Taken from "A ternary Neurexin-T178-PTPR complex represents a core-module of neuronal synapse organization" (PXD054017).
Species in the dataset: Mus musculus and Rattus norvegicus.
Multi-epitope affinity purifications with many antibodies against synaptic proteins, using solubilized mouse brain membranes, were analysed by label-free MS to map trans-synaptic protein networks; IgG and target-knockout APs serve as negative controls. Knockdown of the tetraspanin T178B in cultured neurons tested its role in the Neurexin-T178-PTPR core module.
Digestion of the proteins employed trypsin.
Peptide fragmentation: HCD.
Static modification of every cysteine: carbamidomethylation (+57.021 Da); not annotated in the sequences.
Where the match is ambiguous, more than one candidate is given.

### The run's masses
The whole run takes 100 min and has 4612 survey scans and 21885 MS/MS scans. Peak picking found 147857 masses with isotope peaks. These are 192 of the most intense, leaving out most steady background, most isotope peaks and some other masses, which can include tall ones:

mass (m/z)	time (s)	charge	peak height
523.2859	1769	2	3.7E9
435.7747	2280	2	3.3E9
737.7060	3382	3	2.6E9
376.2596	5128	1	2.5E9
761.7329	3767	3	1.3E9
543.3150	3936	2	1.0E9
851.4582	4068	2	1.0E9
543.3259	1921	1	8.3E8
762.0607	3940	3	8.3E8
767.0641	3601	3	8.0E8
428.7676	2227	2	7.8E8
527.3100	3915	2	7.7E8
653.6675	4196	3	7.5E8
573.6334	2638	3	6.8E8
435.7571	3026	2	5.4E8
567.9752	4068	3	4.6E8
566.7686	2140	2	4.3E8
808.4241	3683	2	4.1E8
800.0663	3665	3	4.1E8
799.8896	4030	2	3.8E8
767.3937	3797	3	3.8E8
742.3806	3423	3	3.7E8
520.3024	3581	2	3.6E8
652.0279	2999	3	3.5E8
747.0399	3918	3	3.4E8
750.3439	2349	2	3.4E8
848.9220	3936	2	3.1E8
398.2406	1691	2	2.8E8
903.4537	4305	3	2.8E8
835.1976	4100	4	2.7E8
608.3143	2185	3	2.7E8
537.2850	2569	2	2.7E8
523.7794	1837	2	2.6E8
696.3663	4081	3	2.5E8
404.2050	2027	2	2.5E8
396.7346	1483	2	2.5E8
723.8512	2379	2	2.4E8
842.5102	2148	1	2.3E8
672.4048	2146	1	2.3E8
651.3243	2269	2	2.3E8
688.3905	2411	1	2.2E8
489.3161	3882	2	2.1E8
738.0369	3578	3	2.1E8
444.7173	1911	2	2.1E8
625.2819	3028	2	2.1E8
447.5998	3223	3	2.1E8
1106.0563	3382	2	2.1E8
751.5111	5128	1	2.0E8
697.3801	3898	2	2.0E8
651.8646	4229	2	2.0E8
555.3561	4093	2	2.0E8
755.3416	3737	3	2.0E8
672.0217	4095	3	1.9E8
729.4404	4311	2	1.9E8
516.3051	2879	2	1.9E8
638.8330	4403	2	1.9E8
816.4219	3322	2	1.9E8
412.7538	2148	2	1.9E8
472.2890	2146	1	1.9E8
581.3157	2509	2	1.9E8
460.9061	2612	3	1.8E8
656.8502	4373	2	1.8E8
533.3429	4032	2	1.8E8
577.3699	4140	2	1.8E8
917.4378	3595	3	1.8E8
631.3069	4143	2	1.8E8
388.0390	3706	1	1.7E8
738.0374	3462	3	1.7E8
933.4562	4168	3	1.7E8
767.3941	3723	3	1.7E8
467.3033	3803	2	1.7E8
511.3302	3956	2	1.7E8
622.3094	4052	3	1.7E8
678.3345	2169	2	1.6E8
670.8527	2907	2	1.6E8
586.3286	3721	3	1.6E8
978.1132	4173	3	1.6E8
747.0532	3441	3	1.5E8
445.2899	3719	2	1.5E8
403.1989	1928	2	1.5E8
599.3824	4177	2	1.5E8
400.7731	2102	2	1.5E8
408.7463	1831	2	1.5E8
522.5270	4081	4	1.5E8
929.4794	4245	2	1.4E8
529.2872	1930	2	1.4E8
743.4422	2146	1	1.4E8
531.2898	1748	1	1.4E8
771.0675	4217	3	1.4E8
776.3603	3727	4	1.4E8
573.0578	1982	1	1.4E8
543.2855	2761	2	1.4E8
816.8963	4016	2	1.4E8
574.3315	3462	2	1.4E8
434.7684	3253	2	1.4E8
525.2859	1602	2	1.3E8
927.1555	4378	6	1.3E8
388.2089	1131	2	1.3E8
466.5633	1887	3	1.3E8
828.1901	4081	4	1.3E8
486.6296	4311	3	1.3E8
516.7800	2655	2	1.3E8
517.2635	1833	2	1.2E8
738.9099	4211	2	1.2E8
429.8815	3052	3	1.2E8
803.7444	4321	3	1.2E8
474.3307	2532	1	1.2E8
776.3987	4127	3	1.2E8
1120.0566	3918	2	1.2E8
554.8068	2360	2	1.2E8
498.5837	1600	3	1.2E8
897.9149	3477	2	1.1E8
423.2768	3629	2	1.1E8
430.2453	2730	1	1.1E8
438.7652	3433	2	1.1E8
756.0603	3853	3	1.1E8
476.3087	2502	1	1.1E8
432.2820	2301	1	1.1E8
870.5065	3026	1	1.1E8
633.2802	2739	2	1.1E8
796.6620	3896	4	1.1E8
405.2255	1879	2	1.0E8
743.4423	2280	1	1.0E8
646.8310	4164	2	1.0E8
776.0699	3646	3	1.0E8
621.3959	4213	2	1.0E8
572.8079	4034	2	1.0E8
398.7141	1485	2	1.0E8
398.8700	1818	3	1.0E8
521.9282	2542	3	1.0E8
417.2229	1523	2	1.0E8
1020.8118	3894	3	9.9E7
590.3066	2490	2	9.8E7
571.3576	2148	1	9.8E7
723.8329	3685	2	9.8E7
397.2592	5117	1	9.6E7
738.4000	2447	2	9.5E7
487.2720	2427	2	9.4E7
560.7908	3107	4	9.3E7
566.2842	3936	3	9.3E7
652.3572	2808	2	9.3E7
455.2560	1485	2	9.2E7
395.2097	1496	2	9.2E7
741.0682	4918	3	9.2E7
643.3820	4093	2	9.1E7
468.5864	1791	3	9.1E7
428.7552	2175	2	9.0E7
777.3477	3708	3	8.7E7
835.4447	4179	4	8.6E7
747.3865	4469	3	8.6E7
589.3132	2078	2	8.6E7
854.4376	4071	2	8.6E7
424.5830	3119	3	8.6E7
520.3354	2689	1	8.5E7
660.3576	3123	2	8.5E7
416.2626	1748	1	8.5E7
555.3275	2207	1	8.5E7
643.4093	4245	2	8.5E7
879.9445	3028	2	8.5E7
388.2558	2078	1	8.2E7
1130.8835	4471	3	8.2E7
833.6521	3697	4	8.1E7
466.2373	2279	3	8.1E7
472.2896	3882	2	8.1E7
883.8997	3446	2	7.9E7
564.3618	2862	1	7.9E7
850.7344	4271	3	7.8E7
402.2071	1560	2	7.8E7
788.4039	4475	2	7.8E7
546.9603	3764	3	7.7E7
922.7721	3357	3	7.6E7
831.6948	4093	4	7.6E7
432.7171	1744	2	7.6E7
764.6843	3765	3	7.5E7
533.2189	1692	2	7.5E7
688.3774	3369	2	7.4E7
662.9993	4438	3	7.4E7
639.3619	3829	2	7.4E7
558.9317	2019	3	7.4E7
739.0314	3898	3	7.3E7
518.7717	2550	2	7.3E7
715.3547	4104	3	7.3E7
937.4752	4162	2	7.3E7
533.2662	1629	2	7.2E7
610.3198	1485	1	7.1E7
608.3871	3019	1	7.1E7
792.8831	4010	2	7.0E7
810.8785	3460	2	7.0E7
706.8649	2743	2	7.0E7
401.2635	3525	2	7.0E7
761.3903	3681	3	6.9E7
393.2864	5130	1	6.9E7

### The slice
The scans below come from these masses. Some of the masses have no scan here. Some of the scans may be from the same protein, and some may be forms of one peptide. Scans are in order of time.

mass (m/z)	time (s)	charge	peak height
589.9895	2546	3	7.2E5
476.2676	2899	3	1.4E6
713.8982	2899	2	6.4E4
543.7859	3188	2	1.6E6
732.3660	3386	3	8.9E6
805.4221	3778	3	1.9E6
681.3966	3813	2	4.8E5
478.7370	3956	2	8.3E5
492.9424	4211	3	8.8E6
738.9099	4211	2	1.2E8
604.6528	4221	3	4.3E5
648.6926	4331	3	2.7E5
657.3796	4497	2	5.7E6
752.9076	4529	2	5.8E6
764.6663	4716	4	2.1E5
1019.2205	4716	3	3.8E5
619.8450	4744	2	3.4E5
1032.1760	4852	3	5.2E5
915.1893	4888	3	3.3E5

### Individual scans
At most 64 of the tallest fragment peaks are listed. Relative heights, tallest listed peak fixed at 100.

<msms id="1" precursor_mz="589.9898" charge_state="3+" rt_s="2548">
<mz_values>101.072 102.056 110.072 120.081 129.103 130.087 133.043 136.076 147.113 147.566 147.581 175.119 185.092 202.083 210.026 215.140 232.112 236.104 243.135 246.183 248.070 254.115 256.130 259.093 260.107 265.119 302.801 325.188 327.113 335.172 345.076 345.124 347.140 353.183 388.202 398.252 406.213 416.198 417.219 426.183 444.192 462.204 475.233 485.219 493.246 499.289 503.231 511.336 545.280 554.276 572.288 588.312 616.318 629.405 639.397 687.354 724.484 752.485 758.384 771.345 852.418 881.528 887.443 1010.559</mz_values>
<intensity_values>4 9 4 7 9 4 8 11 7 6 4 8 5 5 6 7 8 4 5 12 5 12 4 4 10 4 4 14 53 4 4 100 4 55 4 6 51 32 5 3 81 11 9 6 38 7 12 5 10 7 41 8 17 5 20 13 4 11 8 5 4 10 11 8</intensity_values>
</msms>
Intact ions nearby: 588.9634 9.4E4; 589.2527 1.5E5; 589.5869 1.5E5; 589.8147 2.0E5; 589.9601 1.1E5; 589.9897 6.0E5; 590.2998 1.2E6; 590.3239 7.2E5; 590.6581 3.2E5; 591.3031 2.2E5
Top hit: RLQLQLEEAAAQNQR
Conf.: near certain
Peaks accounted for:
| m/z | ion |
|---|---|
| 175.119 | y1+ |
| 417.219 | y3+ |
| 545.280 | y4+ |
| 616.318 | y5+ |
| 687.354 | y6+ |
| 758.384 | y7+ |
| 887.443 | y8+ |
| 398.252 | b3+ |
| 511.336 | b4+ |
| 639.397 | b5+ |
| 752.485 | b6+ |
| 881.528 | b7+ |
| 1010.559 | b8+ |
| 724.484 | a6+ |
| 101.072 | imm Q |
| 102.056 | imm E |

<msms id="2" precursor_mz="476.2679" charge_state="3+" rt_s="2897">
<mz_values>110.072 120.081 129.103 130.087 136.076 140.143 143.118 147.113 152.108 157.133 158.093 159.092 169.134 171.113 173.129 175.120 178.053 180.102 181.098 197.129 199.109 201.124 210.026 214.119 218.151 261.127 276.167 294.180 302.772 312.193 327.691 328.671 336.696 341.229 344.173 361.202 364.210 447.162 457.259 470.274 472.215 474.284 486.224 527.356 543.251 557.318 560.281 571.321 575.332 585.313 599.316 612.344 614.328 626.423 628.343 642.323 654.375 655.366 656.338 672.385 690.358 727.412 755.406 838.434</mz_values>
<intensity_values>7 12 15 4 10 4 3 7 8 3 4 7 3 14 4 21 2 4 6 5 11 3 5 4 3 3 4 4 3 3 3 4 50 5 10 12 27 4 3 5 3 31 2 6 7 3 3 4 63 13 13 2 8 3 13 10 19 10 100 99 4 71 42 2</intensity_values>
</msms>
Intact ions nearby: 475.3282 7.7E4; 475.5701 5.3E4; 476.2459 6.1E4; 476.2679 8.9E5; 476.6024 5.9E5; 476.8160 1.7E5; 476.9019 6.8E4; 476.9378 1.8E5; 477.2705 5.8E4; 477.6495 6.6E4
Top hit: IAREEGVPTLWR
Conf.: near certain
Peaks accounted for:
| m/z | ion |
|---|---|
| 175.120 | y1+ |
| 361.202 | y2+ |
| 474.284 | y3+ |
| 575.332 | y4+ |
| 672.385 | y5+ |
| 336.696 | y5++ |
| 341.229 | b3+ |
| 470.274 | b4+ |
| 599.316 | b5+ |
| 656.338 | b6+ |
| 328.671 | b6++ |
| 755.406 | b7+ |
| 158.093 | y1-NH3+ |
| 344.173 | y2-NH3+ |
| 457.259 | y3-NH3+ |
| 557.318 | y4-H2O+ |
| 654.375 | y5-H2O+ |
| 327.691 | y5-H2O++ |
| 157.133 | a2+ |
| 571.321 | a5+ |
| 628.343 | a6+ |
| 727.412 | a7+ |
| 169.134 | internal-VP-CO |
| 171.113 | internal-PT-CO |
| 181.098 | internal-PT-H2O |
| 197.129 | internal-VP |
| 199.109 | internal-PT |
| 294.180 | internal-PTL-H2O |
| 312.193 | internal-PTL |
| 472.215 | internal-REEG |
| 159.092 | imm W |

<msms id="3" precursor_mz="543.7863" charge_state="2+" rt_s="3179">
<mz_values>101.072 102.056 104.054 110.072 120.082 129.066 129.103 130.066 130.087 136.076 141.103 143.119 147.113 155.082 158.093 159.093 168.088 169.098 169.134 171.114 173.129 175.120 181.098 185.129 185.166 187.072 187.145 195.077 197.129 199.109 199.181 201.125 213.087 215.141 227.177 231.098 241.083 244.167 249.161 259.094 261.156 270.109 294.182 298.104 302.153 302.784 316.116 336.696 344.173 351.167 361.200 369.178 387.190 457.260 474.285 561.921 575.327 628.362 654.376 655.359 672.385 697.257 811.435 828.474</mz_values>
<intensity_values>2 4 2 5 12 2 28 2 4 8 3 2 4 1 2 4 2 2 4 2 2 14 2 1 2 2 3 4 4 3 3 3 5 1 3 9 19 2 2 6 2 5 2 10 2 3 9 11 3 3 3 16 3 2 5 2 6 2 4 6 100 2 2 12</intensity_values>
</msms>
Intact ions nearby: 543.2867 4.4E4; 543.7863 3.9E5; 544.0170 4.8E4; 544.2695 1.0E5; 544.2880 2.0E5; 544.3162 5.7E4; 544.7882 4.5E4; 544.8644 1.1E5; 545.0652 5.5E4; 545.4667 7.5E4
Compared with scan 2, this peptide measures about 340.22 Da lighter. Shared peaks include that scan's y1+, y2+, y3+, y4+, y5+ and y5++. Moved by the same mass: that scan's b5+ to 259.094 (b2+ here), b6+ to 316.116 (b3+ here).
Top hit: EEGVPTLWR
Conf.: near certain
Peaks accounted for:
| m/z | ion |
|---|---|
| 175.120 | y1+ |
| 361.200 | y2+ |
| 474.285 | y3+ |
| 575.327 | y4+ |
| 672.385 | y5+ |
| 336.696 | y5++ |
| 828.474 | y7+ |
| 259.094 | b2+ |
| 316.116 | b3+ |
| 158.093 | y1-NH3+ |
| 344.173 | y2-NH3+ |
| 457.260 | y3-NH3+ |
| 654.376 | y5-H2O+ |
| 655.359 | y5-NH3+ |
| 241.083 | b2-H2O+ |
| 298.104 | b3-H2O+ |
| 102.056 | a1+ |
| 231.098 | a2+ |
| 169.134 | internal-VP-CO |
| 171.114 | internal-PT-CO |
| 181.098 | internal-PT-H2O |
| 187.072 | internal-EG |
| 187.145 | internal-TL-CO |
| 197.129 | internal-VP |
| 199.109 | internal-PT |
| 215.141 | internal-TL |
| 159.093 | imm W |

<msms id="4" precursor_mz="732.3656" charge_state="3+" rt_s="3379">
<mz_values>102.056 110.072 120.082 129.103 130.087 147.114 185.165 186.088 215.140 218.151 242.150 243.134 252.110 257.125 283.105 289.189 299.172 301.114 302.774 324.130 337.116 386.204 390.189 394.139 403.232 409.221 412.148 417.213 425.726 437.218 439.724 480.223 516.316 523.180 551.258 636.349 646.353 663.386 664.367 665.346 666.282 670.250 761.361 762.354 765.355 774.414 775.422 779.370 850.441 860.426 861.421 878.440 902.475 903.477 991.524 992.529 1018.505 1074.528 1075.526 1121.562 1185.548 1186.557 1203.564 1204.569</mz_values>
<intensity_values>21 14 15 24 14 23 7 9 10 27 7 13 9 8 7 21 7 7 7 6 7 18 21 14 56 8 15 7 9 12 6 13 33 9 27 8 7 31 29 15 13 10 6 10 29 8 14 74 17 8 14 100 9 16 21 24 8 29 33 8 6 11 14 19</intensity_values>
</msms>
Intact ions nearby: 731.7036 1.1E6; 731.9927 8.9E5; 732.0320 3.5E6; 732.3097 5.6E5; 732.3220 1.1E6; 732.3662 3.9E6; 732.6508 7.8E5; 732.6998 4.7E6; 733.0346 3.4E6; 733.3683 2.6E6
Top hit: LGEHNIDVLEGGE(-h2o)QFIDAEK
Conf.: long shot
Close rivals: LGEHNIDVLEGGEQFID(-h2o)AEK - long shot
Peaks accounted for (best match):
| m/z | ion |
|---|---|
| 147.114 | y1+ |
| 850.441 | y7+ |
| 425.726 | y7++ |
| 1075.526 | y10+ |
| 1204.569 | y11+ |
| 437.218 | b4+ |
| 551.258 | b5+ |
| 779.370 | b7+ |
| 390.189 | b7++ |
| 878.440 | b8+ |
| 439.724 | b8++ |
| 991.524 | b9+ |
| 129.103 | y1-H2O+ |
| 130.087 | y1-NH3+ |
| 417.213 | y7-NH3++ |
| 1186.557 | y11-H2O+ |
| 761.361 | b7-H2O+ |
| 762.354 | b7-NH3+ |
| 860.426 | b8-H2O+ |
| 861.421 | b8-NH3+ |
| 409.221 | a4+ |
| 215.140 | internal-LE-CO |
| 243.134 | internal-LE |
| 252.110 | internal-HN |
| 324.130 | internal-GEH |
| 480.223 | internal-HNID |
| 102.056 | imm E |
| 110.072 | imm H |
| 120.082 | imm F |
| 992.529 | b9+ M+1 |

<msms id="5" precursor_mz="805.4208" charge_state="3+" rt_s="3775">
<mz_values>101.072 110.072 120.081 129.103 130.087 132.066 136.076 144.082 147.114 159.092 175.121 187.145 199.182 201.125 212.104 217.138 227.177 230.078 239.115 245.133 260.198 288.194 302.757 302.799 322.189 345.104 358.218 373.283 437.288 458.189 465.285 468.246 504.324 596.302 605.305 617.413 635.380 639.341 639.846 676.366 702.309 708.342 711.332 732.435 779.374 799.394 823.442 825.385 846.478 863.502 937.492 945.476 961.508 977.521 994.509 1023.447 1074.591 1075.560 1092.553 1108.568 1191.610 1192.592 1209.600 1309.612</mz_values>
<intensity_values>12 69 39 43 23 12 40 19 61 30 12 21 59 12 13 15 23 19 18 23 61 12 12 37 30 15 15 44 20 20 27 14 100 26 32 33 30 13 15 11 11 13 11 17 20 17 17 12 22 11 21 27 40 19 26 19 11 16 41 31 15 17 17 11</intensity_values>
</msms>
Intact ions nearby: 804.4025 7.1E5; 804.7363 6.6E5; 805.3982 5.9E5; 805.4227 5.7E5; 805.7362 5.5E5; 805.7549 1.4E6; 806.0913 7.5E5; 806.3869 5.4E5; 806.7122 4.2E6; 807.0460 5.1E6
Top hit: IIRHPDYN(deam)KDTVDNDIMLIK
Conf.: very likely
Peaks accounted for:
| m/z | ion |
|---|---|
| 147.114 | y1+ |
| 260.198 | y2+ |
| 373.283 | y3+ |
| 187.145 | y3++ |
| 504.324 | y4+ |
| 617.413 | y5+ |
| 732.435 | y6+ |
| 846.478 | y7+ |
| 961.508 | y8+ |
| 227.177 | b2+ |
| 129.103 | y1-H2O+ |
| 130.087 | y1-NH3+ |
| 199.182 | a2+ |
| 345.104 | internal-DND |
| 358.218 | internal-IML |
| 458.189 | internal-DNDI |
| 110.072 | imm H |
| 136.076 | imm Y |

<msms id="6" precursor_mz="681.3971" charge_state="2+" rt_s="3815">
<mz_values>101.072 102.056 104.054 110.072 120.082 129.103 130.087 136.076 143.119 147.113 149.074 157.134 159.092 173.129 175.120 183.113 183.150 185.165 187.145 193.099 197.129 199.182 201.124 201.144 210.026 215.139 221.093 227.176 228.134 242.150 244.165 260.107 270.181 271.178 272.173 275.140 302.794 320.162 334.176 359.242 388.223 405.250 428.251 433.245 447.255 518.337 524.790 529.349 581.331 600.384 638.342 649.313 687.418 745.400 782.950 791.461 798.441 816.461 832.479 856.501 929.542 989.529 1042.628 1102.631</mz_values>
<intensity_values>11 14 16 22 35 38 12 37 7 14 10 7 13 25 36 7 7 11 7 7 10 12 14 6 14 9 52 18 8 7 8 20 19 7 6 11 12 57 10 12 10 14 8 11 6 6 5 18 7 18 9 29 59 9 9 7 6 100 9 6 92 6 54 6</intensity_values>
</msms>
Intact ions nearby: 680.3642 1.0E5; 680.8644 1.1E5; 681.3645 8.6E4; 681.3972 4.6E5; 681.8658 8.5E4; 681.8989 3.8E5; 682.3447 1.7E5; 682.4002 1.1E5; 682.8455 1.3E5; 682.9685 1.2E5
Top hit: YGVLLESAGIALR
Conf.: near certain
Peaks accounted for:
| m/z | ion |
|---|---|
| 175.120 | y1+ |
| 359.242 | y3+ |
| 529.349 | y5+ |
| 600.384 | y6+ |
| 687.418 | y7+ |
| 816.461 | y8+ |
| 929.542 | y9+ |
| 1042.628 | y10+ |
| 221.093 | b2+ |
| 320.162 | b3+ |
| 433.245 | b4+ |
| 271.178 | y2-NH3+ |
| 193.099 | a2+ |
| 405.250 | a4+ |
| 199.182 | internal-LL-CO |
| 227.176 | internal-LL |
| 242.150 | internal-AGI |
| 270.181 | internal-GVL |
| 102.056 | imm E |
| 136.076 | imm Y |

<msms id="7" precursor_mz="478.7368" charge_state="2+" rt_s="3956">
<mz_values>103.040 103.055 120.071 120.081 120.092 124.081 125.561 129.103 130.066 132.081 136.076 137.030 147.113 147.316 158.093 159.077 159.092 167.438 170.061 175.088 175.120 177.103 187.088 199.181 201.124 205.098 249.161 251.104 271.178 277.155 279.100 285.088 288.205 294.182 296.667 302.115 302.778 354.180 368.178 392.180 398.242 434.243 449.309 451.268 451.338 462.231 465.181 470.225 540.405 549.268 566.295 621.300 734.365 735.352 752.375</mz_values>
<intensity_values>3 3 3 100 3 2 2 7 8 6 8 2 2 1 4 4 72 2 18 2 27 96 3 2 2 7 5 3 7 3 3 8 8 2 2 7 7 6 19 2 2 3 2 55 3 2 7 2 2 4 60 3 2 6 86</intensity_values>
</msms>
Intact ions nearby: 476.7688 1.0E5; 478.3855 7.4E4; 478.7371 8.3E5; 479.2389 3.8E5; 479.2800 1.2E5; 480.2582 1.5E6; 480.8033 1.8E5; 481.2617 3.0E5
Top hit: GFWDYIR
Conf.: near certain
Peaks accounted for:
| m/z | ion |
|---|---|
| 175.120 | y1+ |
| 288.205 | y2+ |
| 451.268 | y3+ |
| 566.295 | y4+ |
| 752.375 | y5+ |
| 205.098 | b2+ |
| 158.093 | y1-NH3+ |
| 271.178 | y2-NH3+ |
| 434.243 | y3-NH3+ |
| 549.268 | y4-NH3+ |
| 734.365 | y5-H2O+ |
| 735.352 | y5-NH3+ |
| 368.178 | y5-NH3++ |
| 187.088 | b2-H2O+ |
| 177.103 | a2+ |
| 470.225 | parent-NH3++ |
| 249.161 | internal-YI-CO |
| 251.104 | internal-DY-CO |
| 277.155 | internal-YI |
| 279.100 | internal-DY |
| 302.115 | internal-WD |
| 392.180 | internal-DYI |
| 465.181 | internal-WDY |
| 120.081 | imm F |
| 136.076 | imm Y |
| 159.092 | imm W |

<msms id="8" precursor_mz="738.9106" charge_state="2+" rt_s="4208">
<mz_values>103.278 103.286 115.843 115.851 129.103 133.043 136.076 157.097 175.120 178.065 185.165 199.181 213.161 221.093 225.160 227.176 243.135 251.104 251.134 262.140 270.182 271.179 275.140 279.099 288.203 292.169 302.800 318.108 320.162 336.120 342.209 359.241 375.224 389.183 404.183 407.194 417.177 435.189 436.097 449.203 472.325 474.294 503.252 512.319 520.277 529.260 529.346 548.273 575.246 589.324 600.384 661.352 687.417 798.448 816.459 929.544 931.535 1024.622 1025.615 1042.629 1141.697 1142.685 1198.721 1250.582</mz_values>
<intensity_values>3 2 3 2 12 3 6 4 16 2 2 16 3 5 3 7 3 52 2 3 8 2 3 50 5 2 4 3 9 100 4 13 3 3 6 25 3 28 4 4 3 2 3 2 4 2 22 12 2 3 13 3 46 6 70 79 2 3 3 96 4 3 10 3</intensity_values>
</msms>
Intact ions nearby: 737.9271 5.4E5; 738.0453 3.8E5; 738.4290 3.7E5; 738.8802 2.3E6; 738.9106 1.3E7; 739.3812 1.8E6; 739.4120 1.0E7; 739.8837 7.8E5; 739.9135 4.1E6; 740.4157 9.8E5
Compared with scan 6, this peptide measures about 115.03 Da heavier. Recurring here: that scan's y1+, y3+, y5+, y6+, y7+, y8+, y9+ and y10+. Moved by the same mass: scan 6's b2+ to 336.120 (b3+ here), b3+ to 435.189 (b4+ here), b4+ to 548.273 (b5+ here).
Top hit: DYGVLLESAGIALR
Conf.: near certain
Peaks accounted for:
| m/z | ion |
|---|---|
| 175.120 | y1+ |
| 288.203 | y2+ |
| 359.241 | y3+ |
| 472.325 | y4+ |
| 529.346 | y5+ |
| 600.384 | y6+ |
| 687.417 | y7+ |
| 816.459 | y8+ |
| 929.544 | y9+ |
| 1042.629 | y10+ |
| 1141.697 | y11+ |
| 1198.721 | y12+ |
| 279.099 | b2+ |
| 336.120 | b3+ |
| 435.189 | b4+ |
| 548.273 | b5+ |
| 661.352 | b6+ |
| 271.179 | y2-NH3+ |
| 512.319 | y5-NH3+ |
| 798.448 | y8-H2O+ |
| 1024.622 | y10-H2O+ |
| 318.108 | b3-H2O+ |
| 417.177 | b4-H2O+ |
| 251.104 | a2+ |
| 407.194 | a4+ |
| 520.277 | a5+ |
| 129.103 | internal-GV-CO |
| 157.097 | internal-GV |
| 185.165 | internal-VL-CO |
| 213.161 | internal-VL |
| 221.093 | internal-YG |
| 243.135 | internal-LE |
| 270.182 | internal-GVL |
| 320.162 | internal-YGV |
| 136.076 | imm Y |
Another precursor seems to contribute: LICCDILDVLDK [z=2] - b2+ 227.176, y2+ 262.140, y3+ 375.224, y4+ 474.294, y5+ 589.324, y10+ 1250.582

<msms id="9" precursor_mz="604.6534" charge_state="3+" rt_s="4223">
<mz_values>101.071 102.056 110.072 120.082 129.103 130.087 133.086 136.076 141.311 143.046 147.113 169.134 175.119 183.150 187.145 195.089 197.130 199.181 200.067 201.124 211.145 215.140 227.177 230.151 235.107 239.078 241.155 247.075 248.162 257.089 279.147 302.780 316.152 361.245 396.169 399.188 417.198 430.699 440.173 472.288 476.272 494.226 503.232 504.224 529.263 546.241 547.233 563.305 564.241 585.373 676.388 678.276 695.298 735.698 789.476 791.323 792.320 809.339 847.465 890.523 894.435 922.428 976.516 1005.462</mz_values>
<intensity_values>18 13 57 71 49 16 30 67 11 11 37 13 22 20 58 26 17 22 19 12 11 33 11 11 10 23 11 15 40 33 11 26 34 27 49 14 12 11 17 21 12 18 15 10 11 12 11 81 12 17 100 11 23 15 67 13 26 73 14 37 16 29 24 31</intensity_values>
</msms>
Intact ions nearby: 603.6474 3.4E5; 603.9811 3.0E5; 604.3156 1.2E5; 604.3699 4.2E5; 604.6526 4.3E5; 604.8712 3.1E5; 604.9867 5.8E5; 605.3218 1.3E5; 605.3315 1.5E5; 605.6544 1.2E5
Top hit: (fo)-NGGLGHMNITLLSDITK
Conf.: toss-up
Close rivals: (fo)-NGGLGHMNITLLSDLTK - toss-up
Peaks accounted for (best match):
| m/z | ion |
|---|---|
| 147.113 | y1+ |
| 248.162 | y2+ |
| 361.245 | y3+ |
| 476.272 | y4+ |
| 563.305 | y5+ |
| 676.388 | y6+ |
| 789.476 | y7+ |
| 890.523 | y8+ |
| 143.046 | b1+ |
| 200.067 | b2+ |
| 257.089 | b3+ |
| 695.298 | b7+ |
| 809.339 | b8+ |
| 922.428 | b9+ |
| 129.103 | y1-H2O+ |
| 130.087 | y1-NH3+ |
| 230.151 | y2-H2O+ |
| 239.078 | b3-H2O+ |
| 546.241 | b6-H2O+ |
| 547.233 | b6-NH3+ |
| 678.276 | b7-NH3+ |
| 791.323 | b8-H2O+ |
| 792.320 | b8-NH3+ |
| 396.169 | b8-H2O++ |
| 1005.462 | b10-H2O+ |
| 503.232 | b10-H2O++ |
| 894.435 | a9+ |
| 187.145 | internal-IT-CO |
| 195.089 | internal-GH |
| 197.130 | internal-IT-H2O |
| 199.181 | internal-LL-CO |
| 201.124 | internal-LS |
| 215.140 | internal-IT |
| 227.177 | internal-LL |
| 316.152 | internal-LSD |
| 417.198 | internal-SDIT |
| 440.173 | internal-GHMN |
| 110.072 | imm H |

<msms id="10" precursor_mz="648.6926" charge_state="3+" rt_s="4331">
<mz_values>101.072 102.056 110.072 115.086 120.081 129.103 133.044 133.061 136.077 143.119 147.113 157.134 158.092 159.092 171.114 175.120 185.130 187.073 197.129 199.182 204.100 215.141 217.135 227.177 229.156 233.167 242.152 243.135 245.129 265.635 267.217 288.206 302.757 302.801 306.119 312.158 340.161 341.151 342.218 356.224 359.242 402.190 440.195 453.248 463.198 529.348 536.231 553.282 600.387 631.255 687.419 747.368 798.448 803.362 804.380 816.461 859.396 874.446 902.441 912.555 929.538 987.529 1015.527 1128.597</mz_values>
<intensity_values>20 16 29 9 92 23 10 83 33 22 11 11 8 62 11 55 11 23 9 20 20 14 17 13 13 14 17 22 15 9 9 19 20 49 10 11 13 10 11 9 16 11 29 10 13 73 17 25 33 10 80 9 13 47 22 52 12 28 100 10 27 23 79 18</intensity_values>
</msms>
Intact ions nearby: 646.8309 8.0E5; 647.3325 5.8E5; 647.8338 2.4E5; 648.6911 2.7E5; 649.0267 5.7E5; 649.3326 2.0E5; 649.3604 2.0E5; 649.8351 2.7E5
Relative to scan 8, this peptide measures about 467.25 Da heavier. The peaks in common include scan 8's y1+, y2+, y3+, y5+, y6+, y7+, y8+ and y9+. Shifted by that mass: that scan's b4+ to 902.441 (b8+ here), b5+ to 1015.527 (b9+ here).
Top hit: (pyro)-QISRDYGVLLESAGIALR
Conf.: near certain
Peaks accounted for:
| m/z | ion |
|---|---|
| 175.120 | y1+ |
| 288.206 | y2+ |
| 359.242 | y3+ |
| 529.348 | y5+ |
| 600.387 | y6+ |
| 687.419 | y7+ |
| 816.461 | y8+ |
| 929.538 | y9+ |
| 312.158 | b3+ |
| 402.190 | b7++ |
| 902.441 | b8+ |
| 1015.527 | b9+ |
| 158.092 | y1-NH3+ |
| 342.218 | y3-NH3+ |
| 798.448 | y8-H2O+ |
| 197.129 | a2+ |
| 874.446 | a8+ |
| 987.529 | a9+ |
| 143.119 | internal-GI-CO |
| 157.134 | internal-IA-CO |
| 171.114 | internal-GI |
| 185.130 | internal-IA |
| 199.182 | internal-LL-CO |
| 215.141 | internal-LE-CO |
| 227.177 | internal-LL |
| 242.152 | internal-AGI |
| 243.135 | internal-LE |
| 101.072 | imm Q |
| 102.056 | imm E |
| 136.077 | imm Y |

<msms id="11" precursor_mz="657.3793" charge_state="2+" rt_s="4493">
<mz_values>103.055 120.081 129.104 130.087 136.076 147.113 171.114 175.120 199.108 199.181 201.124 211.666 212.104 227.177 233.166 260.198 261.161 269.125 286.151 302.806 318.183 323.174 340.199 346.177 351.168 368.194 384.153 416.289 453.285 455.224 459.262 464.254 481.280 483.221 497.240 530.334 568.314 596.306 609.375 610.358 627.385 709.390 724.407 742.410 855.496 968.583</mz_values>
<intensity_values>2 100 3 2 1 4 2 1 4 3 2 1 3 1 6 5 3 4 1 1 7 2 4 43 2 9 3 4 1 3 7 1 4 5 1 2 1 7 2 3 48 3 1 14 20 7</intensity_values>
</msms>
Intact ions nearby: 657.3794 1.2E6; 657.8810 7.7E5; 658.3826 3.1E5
Top hit: (fo)-GLFIIDPNGVIK
Conf.: very likely
Peaks accounted for:
| m/z | ion |
|---|---|
| 147.113 | y1+ |
| 260.198 | y2+ |
| 416.289 | y4+ |
| 530.334 | y5+ |
| 627.385 | y6+ |
| 742.410 | y7+ |
| 855.496 | y8+ |
| 968.583 | y9+ |
| 199.108 | b2+ |
| 346.177 | b3+ |
| 459.262 | b4+ |
| 129.104 | y1-H2O+ |
| 130.087 | y1-NH3+ |
| 610.358 | y6-NH3+ |
| 724.407 | y7-H2O+ |
| 171.114 | a2+ |
| 318.183 | a3+ |
| 199.181 | internal-II-CO |
| 212.104 | internal-PN |
| 227.177 | internal-II |
| 233.166 | internal-LF-CO |
| 261.161 | internal-LF |
| 269.125 | internal-PNG |
| 368.194 | internal-PNGV |
| 384.153 | internal-DPNG |
| 481.280 | internal-PNGVI |
| 120.081 | imm F |

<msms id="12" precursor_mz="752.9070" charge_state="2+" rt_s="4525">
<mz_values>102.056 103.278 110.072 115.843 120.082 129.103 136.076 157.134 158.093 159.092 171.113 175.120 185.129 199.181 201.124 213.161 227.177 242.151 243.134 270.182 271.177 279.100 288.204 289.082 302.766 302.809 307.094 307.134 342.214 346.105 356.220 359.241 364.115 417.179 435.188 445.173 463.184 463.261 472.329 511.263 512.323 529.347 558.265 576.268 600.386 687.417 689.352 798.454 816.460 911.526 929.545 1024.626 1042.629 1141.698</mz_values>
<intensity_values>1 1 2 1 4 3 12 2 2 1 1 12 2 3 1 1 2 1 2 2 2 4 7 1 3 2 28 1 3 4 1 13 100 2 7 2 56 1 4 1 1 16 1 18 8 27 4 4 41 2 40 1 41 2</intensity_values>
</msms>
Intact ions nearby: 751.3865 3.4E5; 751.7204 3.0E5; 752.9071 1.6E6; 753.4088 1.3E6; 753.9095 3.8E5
Relative to scan 8, this peptide measures about 27.99 Da heavier. Recurring here: that scan's y4+, y5+, y6+, y7+, y8+, y9+, y10+ and y11+. Shifted by that mass: scan 8's b2+ to 307.094, b3+ to 364.115, b4+ to 463.184, b5+ to 576.268, b6+ to 689.352.
Top hit: (fo)-DYGVLLESAGIALR
Conf.: very likely
Peaks accounted for:
| m/z | ion |
|---|---|
| 175.120 | y1+ |
| 288.204 | y2+ |
| 359.241 | y3+ |
| 472.329 | y4+ |
| 529.347 | y5+ |
| 600.386 | y6+ |
| 687.417 | y7+ |
| 816.460 | y8+ |
| 929.545 | y9+ |
| 1042.629 | y10+ |
| 1141.698 | y11+ |
| 307.094 | b2+ |
| 364.115 | b3+ |
| 463.184 | b4+ |
| 576.268 | b5+ |
| 689.352 | b6+ |
| 158.093 | y1-NH3+ |
| 271.177 | y2-NH3+ |
| 342.214 | y3-NH3+ |
| 512.323 | y5-NH3+ |
| 798.454 | y8-H2O+ |
| 911.526 | y9-H2O+ |
| 1024.626 | y10-H2O+ |
| 289.082 | b2-H2O+ |
| 346.105 | b3-H2O+ |
| 445.173 | b4-H2O+ |
| 279.100 | a2+ |
| 435.188 | a4+ |
| 157.134 | internal-IA-CO |
| 171.113 | internal-GI |
| 185.129 | internal-IA |
| 199.181 | internal-LL-CO |
| 213.161 | internal-VL |
| 227.177 | internal-LL |
| 242.151 | internal-AGI |
| 243.134 | internal-LE |
| 270.182 | internal-GVL |
| 356.220 | internal-LLE |
| 102.056 | imm E |
| 136.076 | imm Y |

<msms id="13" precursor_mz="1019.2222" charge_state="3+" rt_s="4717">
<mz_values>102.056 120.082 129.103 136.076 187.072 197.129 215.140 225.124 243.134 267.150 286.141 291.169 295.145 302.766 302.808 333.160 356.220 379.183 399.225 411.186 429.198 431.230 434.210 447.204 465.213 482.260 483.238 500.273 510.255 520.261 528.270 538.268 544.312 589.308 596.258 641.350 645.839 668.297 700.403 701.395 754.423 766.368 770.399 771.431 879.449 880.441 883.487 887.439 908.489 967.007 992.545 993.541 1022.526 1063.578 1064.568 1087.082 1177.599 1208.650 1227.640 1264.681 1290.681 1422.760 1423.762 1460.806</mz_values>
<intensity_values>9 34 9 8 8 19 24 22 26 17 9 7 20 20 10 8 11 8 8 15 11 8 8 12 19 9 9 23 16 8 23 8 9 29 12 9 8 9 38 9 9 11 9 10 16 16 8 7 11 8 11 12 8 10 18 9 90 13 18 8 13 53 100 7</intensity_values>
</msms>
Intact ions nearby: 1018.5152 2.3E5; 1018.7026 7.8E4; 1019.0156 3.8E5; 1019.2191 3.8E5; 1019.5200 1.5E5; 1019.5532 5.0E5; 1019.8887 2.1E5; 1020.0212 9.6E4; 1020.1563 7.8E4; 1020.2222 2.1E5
Top hit: ELEGVILELQEQLTGLIPGDHAPLAQGSK
Conf.: very likely
Peaks accounted for:
| m/z | ion |
|---|---|
| 291.169 | y3+ |
| 700.403 | y7+ |
| 771.431 | y8+ |
| 908.489 | y9+ |
| 1177.599 | y12+ |
| 589.308 | y12++ |
| 1290.681 | y13+ |
| 645.839 | y13++ |
| 1460.806 | y15+ |
| 1087.082 | y21++ |
| 1264.681 | y24++ |
| 243.134 | b2+ |
| 429.198 | b4+ |
| 528.270 | b5+ |
| 641.350 | b6+ |
| 754.423 | b7+ |
| 883.487 | b8+ |
| 129.103 | y1-H2O+ |
| 225.124 | b2-H2O+ |
| 411.186 | b4-H2O+ |
| 510.255 | b5-H2O+ |
| 102.056 | a1+ |
| 215.140 | a2+ |
| 500.273 | a5+ |
| 286.141 | internal-EGV |
| 356.220 | internal-ILE |
| 399.225 | internal-LEGV |
Another precursor seems to contribute: FFTSMPVYAIIVANFCR [z=2] - b2+ 295.145, y4+ 596.258, y6+ 766.368, y7+ 879.449, y9+ 1063.578, y12+ 1422.760

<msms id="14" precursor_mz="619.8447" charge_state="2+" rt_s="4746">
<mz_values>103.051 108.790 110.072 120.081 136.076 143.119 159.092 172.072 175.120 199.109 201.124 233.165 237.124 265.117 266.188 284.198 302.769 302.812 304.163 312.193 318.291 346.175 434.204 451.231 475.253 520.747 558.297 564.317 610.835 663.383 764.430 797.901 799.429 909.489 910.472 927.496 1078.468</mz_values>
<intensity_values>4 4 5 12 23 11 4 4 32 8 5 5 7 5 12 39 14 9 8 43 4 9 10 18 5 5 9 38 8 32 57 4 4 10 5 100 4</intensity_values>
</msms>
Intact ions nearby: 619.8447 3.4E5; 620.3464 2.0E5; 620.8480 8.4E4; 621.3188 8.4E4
Top hit: (fo)-LGIYTVLFER
Conf.: very likely
Peaks accounted for:
| m/z | ion |
|---|---|
| 175.120 | y1+ |
| 304.163 | y2+ |
| 451.231 | y3+ |
| 564.317 | y4+ |
| 663.383 | y5+ |
| 764.430 | y6+ |
| 927.496 | y7+ |
| 199.109 | b2+ |
| 312.193 | b3+ |
| 475.253 | b4+ |
| 434.204 | y3-NH3+ |
| 909.489 | y7-H2O+ |
| 910.472 | y7-NH3+ |
| 558.297 | b5-H2O+ |
| 284.198 | a3+ |
| 610.835 | parent-H2O++ |
| 201.124 | internal-TV |
| 237.124 | internal-YT-CO |
| 265.117 | internal-YT |
| 120.081 | imm F |
| 136.076 | imm Y |

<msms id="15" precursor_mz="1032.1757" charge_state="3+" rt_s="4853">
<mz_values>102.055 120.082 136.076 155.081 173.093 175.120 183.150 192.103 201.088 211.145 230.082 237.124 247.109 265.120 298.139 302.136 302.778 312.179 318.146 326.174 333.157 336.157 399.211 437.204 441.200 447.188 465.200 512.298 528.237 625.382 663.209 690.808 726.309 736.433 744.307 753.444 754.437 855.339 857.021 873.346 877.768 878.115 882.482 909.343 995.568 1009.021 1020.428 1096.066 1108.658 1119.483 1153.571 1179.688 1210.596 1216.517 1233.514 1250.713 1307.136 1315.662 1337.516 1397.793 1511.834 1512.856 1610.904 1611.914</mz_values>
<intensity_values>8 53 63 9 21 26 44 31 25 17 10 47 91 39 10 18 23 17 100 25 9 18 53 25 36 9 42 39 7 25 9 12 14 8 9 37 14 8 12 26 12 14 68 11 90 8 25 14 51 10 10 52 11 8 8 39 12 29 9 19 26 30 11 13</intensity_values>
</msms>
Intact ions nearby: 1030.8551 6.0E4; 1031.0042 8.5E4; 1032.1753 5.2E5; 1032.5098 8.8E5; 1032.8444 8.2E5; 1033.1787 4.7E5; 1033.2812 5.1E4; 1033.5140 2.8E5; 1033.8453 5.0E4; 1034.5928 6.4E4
Top hit: YTAEPIDDSSEEFVNFAAILEQILSHR
Conf.: near certain
Peaks accounted for:
| m/z | ion |
|---|---|
| 175.120 | y1+ |
| 312.179 | y2+ |
| 399.211 | y3+ |
| 512.298 | y4+ |
| 625.382 | y5+ |
| 753.444 | y6+ |
| 882.482 | y7+ |
| 995.568 | y8+ |
| 1108.658 | y9+ |
| 1179.688 | y10+ |
| 1250.713 | y11+ |
| 1397.793 | y12+ |
| 1511.834 | y13+ |
| 1610.904 | y14+ |
| 1210.596 | y21++ |
| 1315.662 | y23++ |
| 265.120 | b2+ |
| 336.157 | b3+ |
| 465.200 | b4+ |
| 1307.136 | y23-NH3++ |
| 247.109 | b2-H2O+ |
| 318.146 | b3-H2O+ |
| 447.188 | b4-H2O+ |
| 237.124 | a2+ |
| 437.204 | a4+ |
| 155.081 | internal-TA-H2O |
| 173.093 | internal-TA |
| 183.150 | internal-PI-CO |
| 201.088 | internal-AE |
| 211.145 | internal-PI |
| 298.139 | internal-AEP |
| 302.136 | internal-TAE |
| 326.174 | internal-PID |
| 333.157 | internal-NFA |
| 441.200 | internal-PIDD |
| 102.055 | imm E |
| 120.082 | imm F |
| 136.076 | imm Y |
| 1611.914 | y14+ M+1 |

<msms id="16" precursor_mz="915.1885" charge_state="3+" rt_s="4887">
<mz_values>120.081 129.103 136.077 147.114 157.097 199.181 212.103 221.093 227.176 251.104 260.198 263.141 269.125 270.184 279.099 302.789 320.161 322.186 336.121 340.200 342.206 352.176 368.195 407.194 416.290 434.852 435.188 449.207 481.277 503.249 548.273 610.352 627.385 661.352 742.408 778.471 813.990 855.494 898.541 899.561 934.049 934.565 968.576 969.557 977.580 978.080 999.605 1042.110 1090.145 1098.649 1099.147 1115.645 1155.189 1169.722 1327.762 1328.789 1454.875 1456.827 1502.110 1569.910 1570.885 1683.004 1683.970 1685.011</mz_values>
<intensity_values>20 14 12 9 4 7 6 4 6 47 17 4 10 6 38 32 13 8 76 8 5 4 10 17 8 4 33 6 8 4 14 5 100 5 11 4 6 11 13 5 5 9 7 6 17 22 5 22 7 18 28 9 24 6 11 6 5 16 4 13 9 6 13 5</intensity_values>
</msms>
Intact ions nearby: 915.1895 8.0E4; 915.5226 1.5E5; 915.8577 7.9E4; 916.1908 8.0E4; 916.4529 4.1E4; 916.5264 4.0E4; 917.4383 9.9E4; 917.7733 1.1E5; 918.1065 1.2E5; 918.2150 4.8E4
Compared with scan 8, this peptide measures about 1266.74 Da heavier. The peaks in common include scan 8's b2+, b3+, b4+, b5+ and b6+.
Top hit: DYGVLLESAGIALRGLFIIDPNGVIK
Conf.: near certain
Peaks accounted for:
| m/z | ion |
|---|---|
| 147.114 | y1+ |
| 260.198 | y2+ |
| 416.290 | y4+ |
| 627.385 | y6+ |
| 742.408 | y7+ |
| 855.494 | y8+ |
| 968.576 | y9+ |
| 1115.645 | y10+ |
| 898.541 | y17++ |
| 934.049 | y18++ |
| 977.580 | y19++ |
| 1042.110 | y20++ |
| 1098.649 | y21++ |
| 1155.189 | y22++ |
| 279.099 | b2+ |
| 336.121 | b3+ |
| 435.188 | b4+ |
| 548.273 | b5+ |
| 661.352 | b6+ |
| 129.103 | y1-H2O+ |
| 610.352 | y6-NH3+ |
| 1090.145 | y21-NH3++ |
| 251.104 | a2+ |
| 407.194 | a4+ |
| 157.097 | internal-GV |
| 199.181 | internal-LL-CO |
| 212.103 | internal-PN |
| 221.093 | internal-YG |
| 227.176 | internal-LL |
| 269.125 | internal-PNG |
| 270.184 | internal-GVL |
| 320.161 | internal-YGV |
| 342.206 | internal-IID |
| 368.195 | internal-PNGV |
| 481.277 | internal-PNGVI |
| 120.081 | imm F |
| 136.077 | imm Y |
| 978.080 | y19++ M+1 |
| 1099.147 | y21++ M+1 |

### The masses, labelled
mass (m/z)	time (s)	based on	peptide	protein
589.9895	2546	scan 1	RLQLQLEEAAAQNQR	Rundc3a
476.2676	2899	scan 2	IAREEGVPTLWR	Slc25a11
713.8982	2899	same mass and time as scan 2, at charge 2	IAREEGVPTLWR	Slc25a11
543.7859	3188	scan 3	EEGVPTLWR	Slc25a11
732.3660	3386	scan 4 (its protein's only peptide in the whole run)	LGEHNIDVLEGGE(-h2o)QFIDAEK (only a guess)	RIKEN cDNA 1810009J06 gene (Q9CPN7), if the peptide is right (rests on one peptide)
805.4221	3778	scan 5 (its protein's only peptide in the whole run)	IIRHPDYN(deam)KDTVDNDIMLIK	RIKEN cDNA 1810009J06 gene (Q9CPN7) (rests on one peptide)
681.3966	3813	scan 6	YGVLLESAGIALR	Prdx3
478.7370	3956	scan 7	GFWDYIR	Rundc3a
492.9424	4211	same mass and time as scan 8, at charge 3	DYGVLLESAGIALR	Prdx3
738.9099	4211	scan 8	DYGVLLESAGIALR	Prdx3
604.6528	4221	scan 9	(fo)-NGGLGHMNITLLSDITK (I or L uncertain)	Prdx3
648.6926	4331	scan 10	(pyro)-QISRDYGVLLESAGIALR	Prdx3
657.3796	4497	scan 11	(fo)-GLFIIDPNGVIK	Prdx3
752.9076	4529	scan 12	(fo)-DYGVLLESAGIALR	Prdx3
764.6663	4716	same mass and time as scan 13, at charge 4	ELEGVILELQEQLTGLIPGDHAPLAQGSK	Rundc3a
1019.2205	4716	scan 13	ELEGVILELQEQLTGLIPGDHAPLAQGSK	Rundc3a
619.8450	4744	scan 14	(fo)-LGIYTVLFER	Slc25a11
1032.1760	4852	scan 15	YTAEPIDDSSEEFVNFAAILEQILSHR	Rundc3a
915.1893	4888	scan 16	DYGVLLESAGIALRGLFIIDPNGVIK	Prdx3

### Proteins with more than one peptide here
- Scans 1, 7, 13 and 15: 4 peptides of RUN domain-containing protein 3A (Rundc3a, O08576, Mus musculus). These scans cover residues 46-72, 92-98, 288-302 and 306-334 of its 446 residues.
- Scans 2, 3 and 14: 3 peptides of Mitochondrial 2-oxoglutarate/malate carrier protein (Slc25a11, Q9CR62, Mus musculus). These scans cover residues 99-108 and 171-182 of its 314 residues.
- Scans 6, 8, 9, 10, 11, 12 and 16: 6 peptides of Thioredoxin-dependent peroxide reductase, mitochondrial (Prdx3, Q9Z0V6, Rattus norvegicus). These scans cover residues 151-197 of its 257 residues.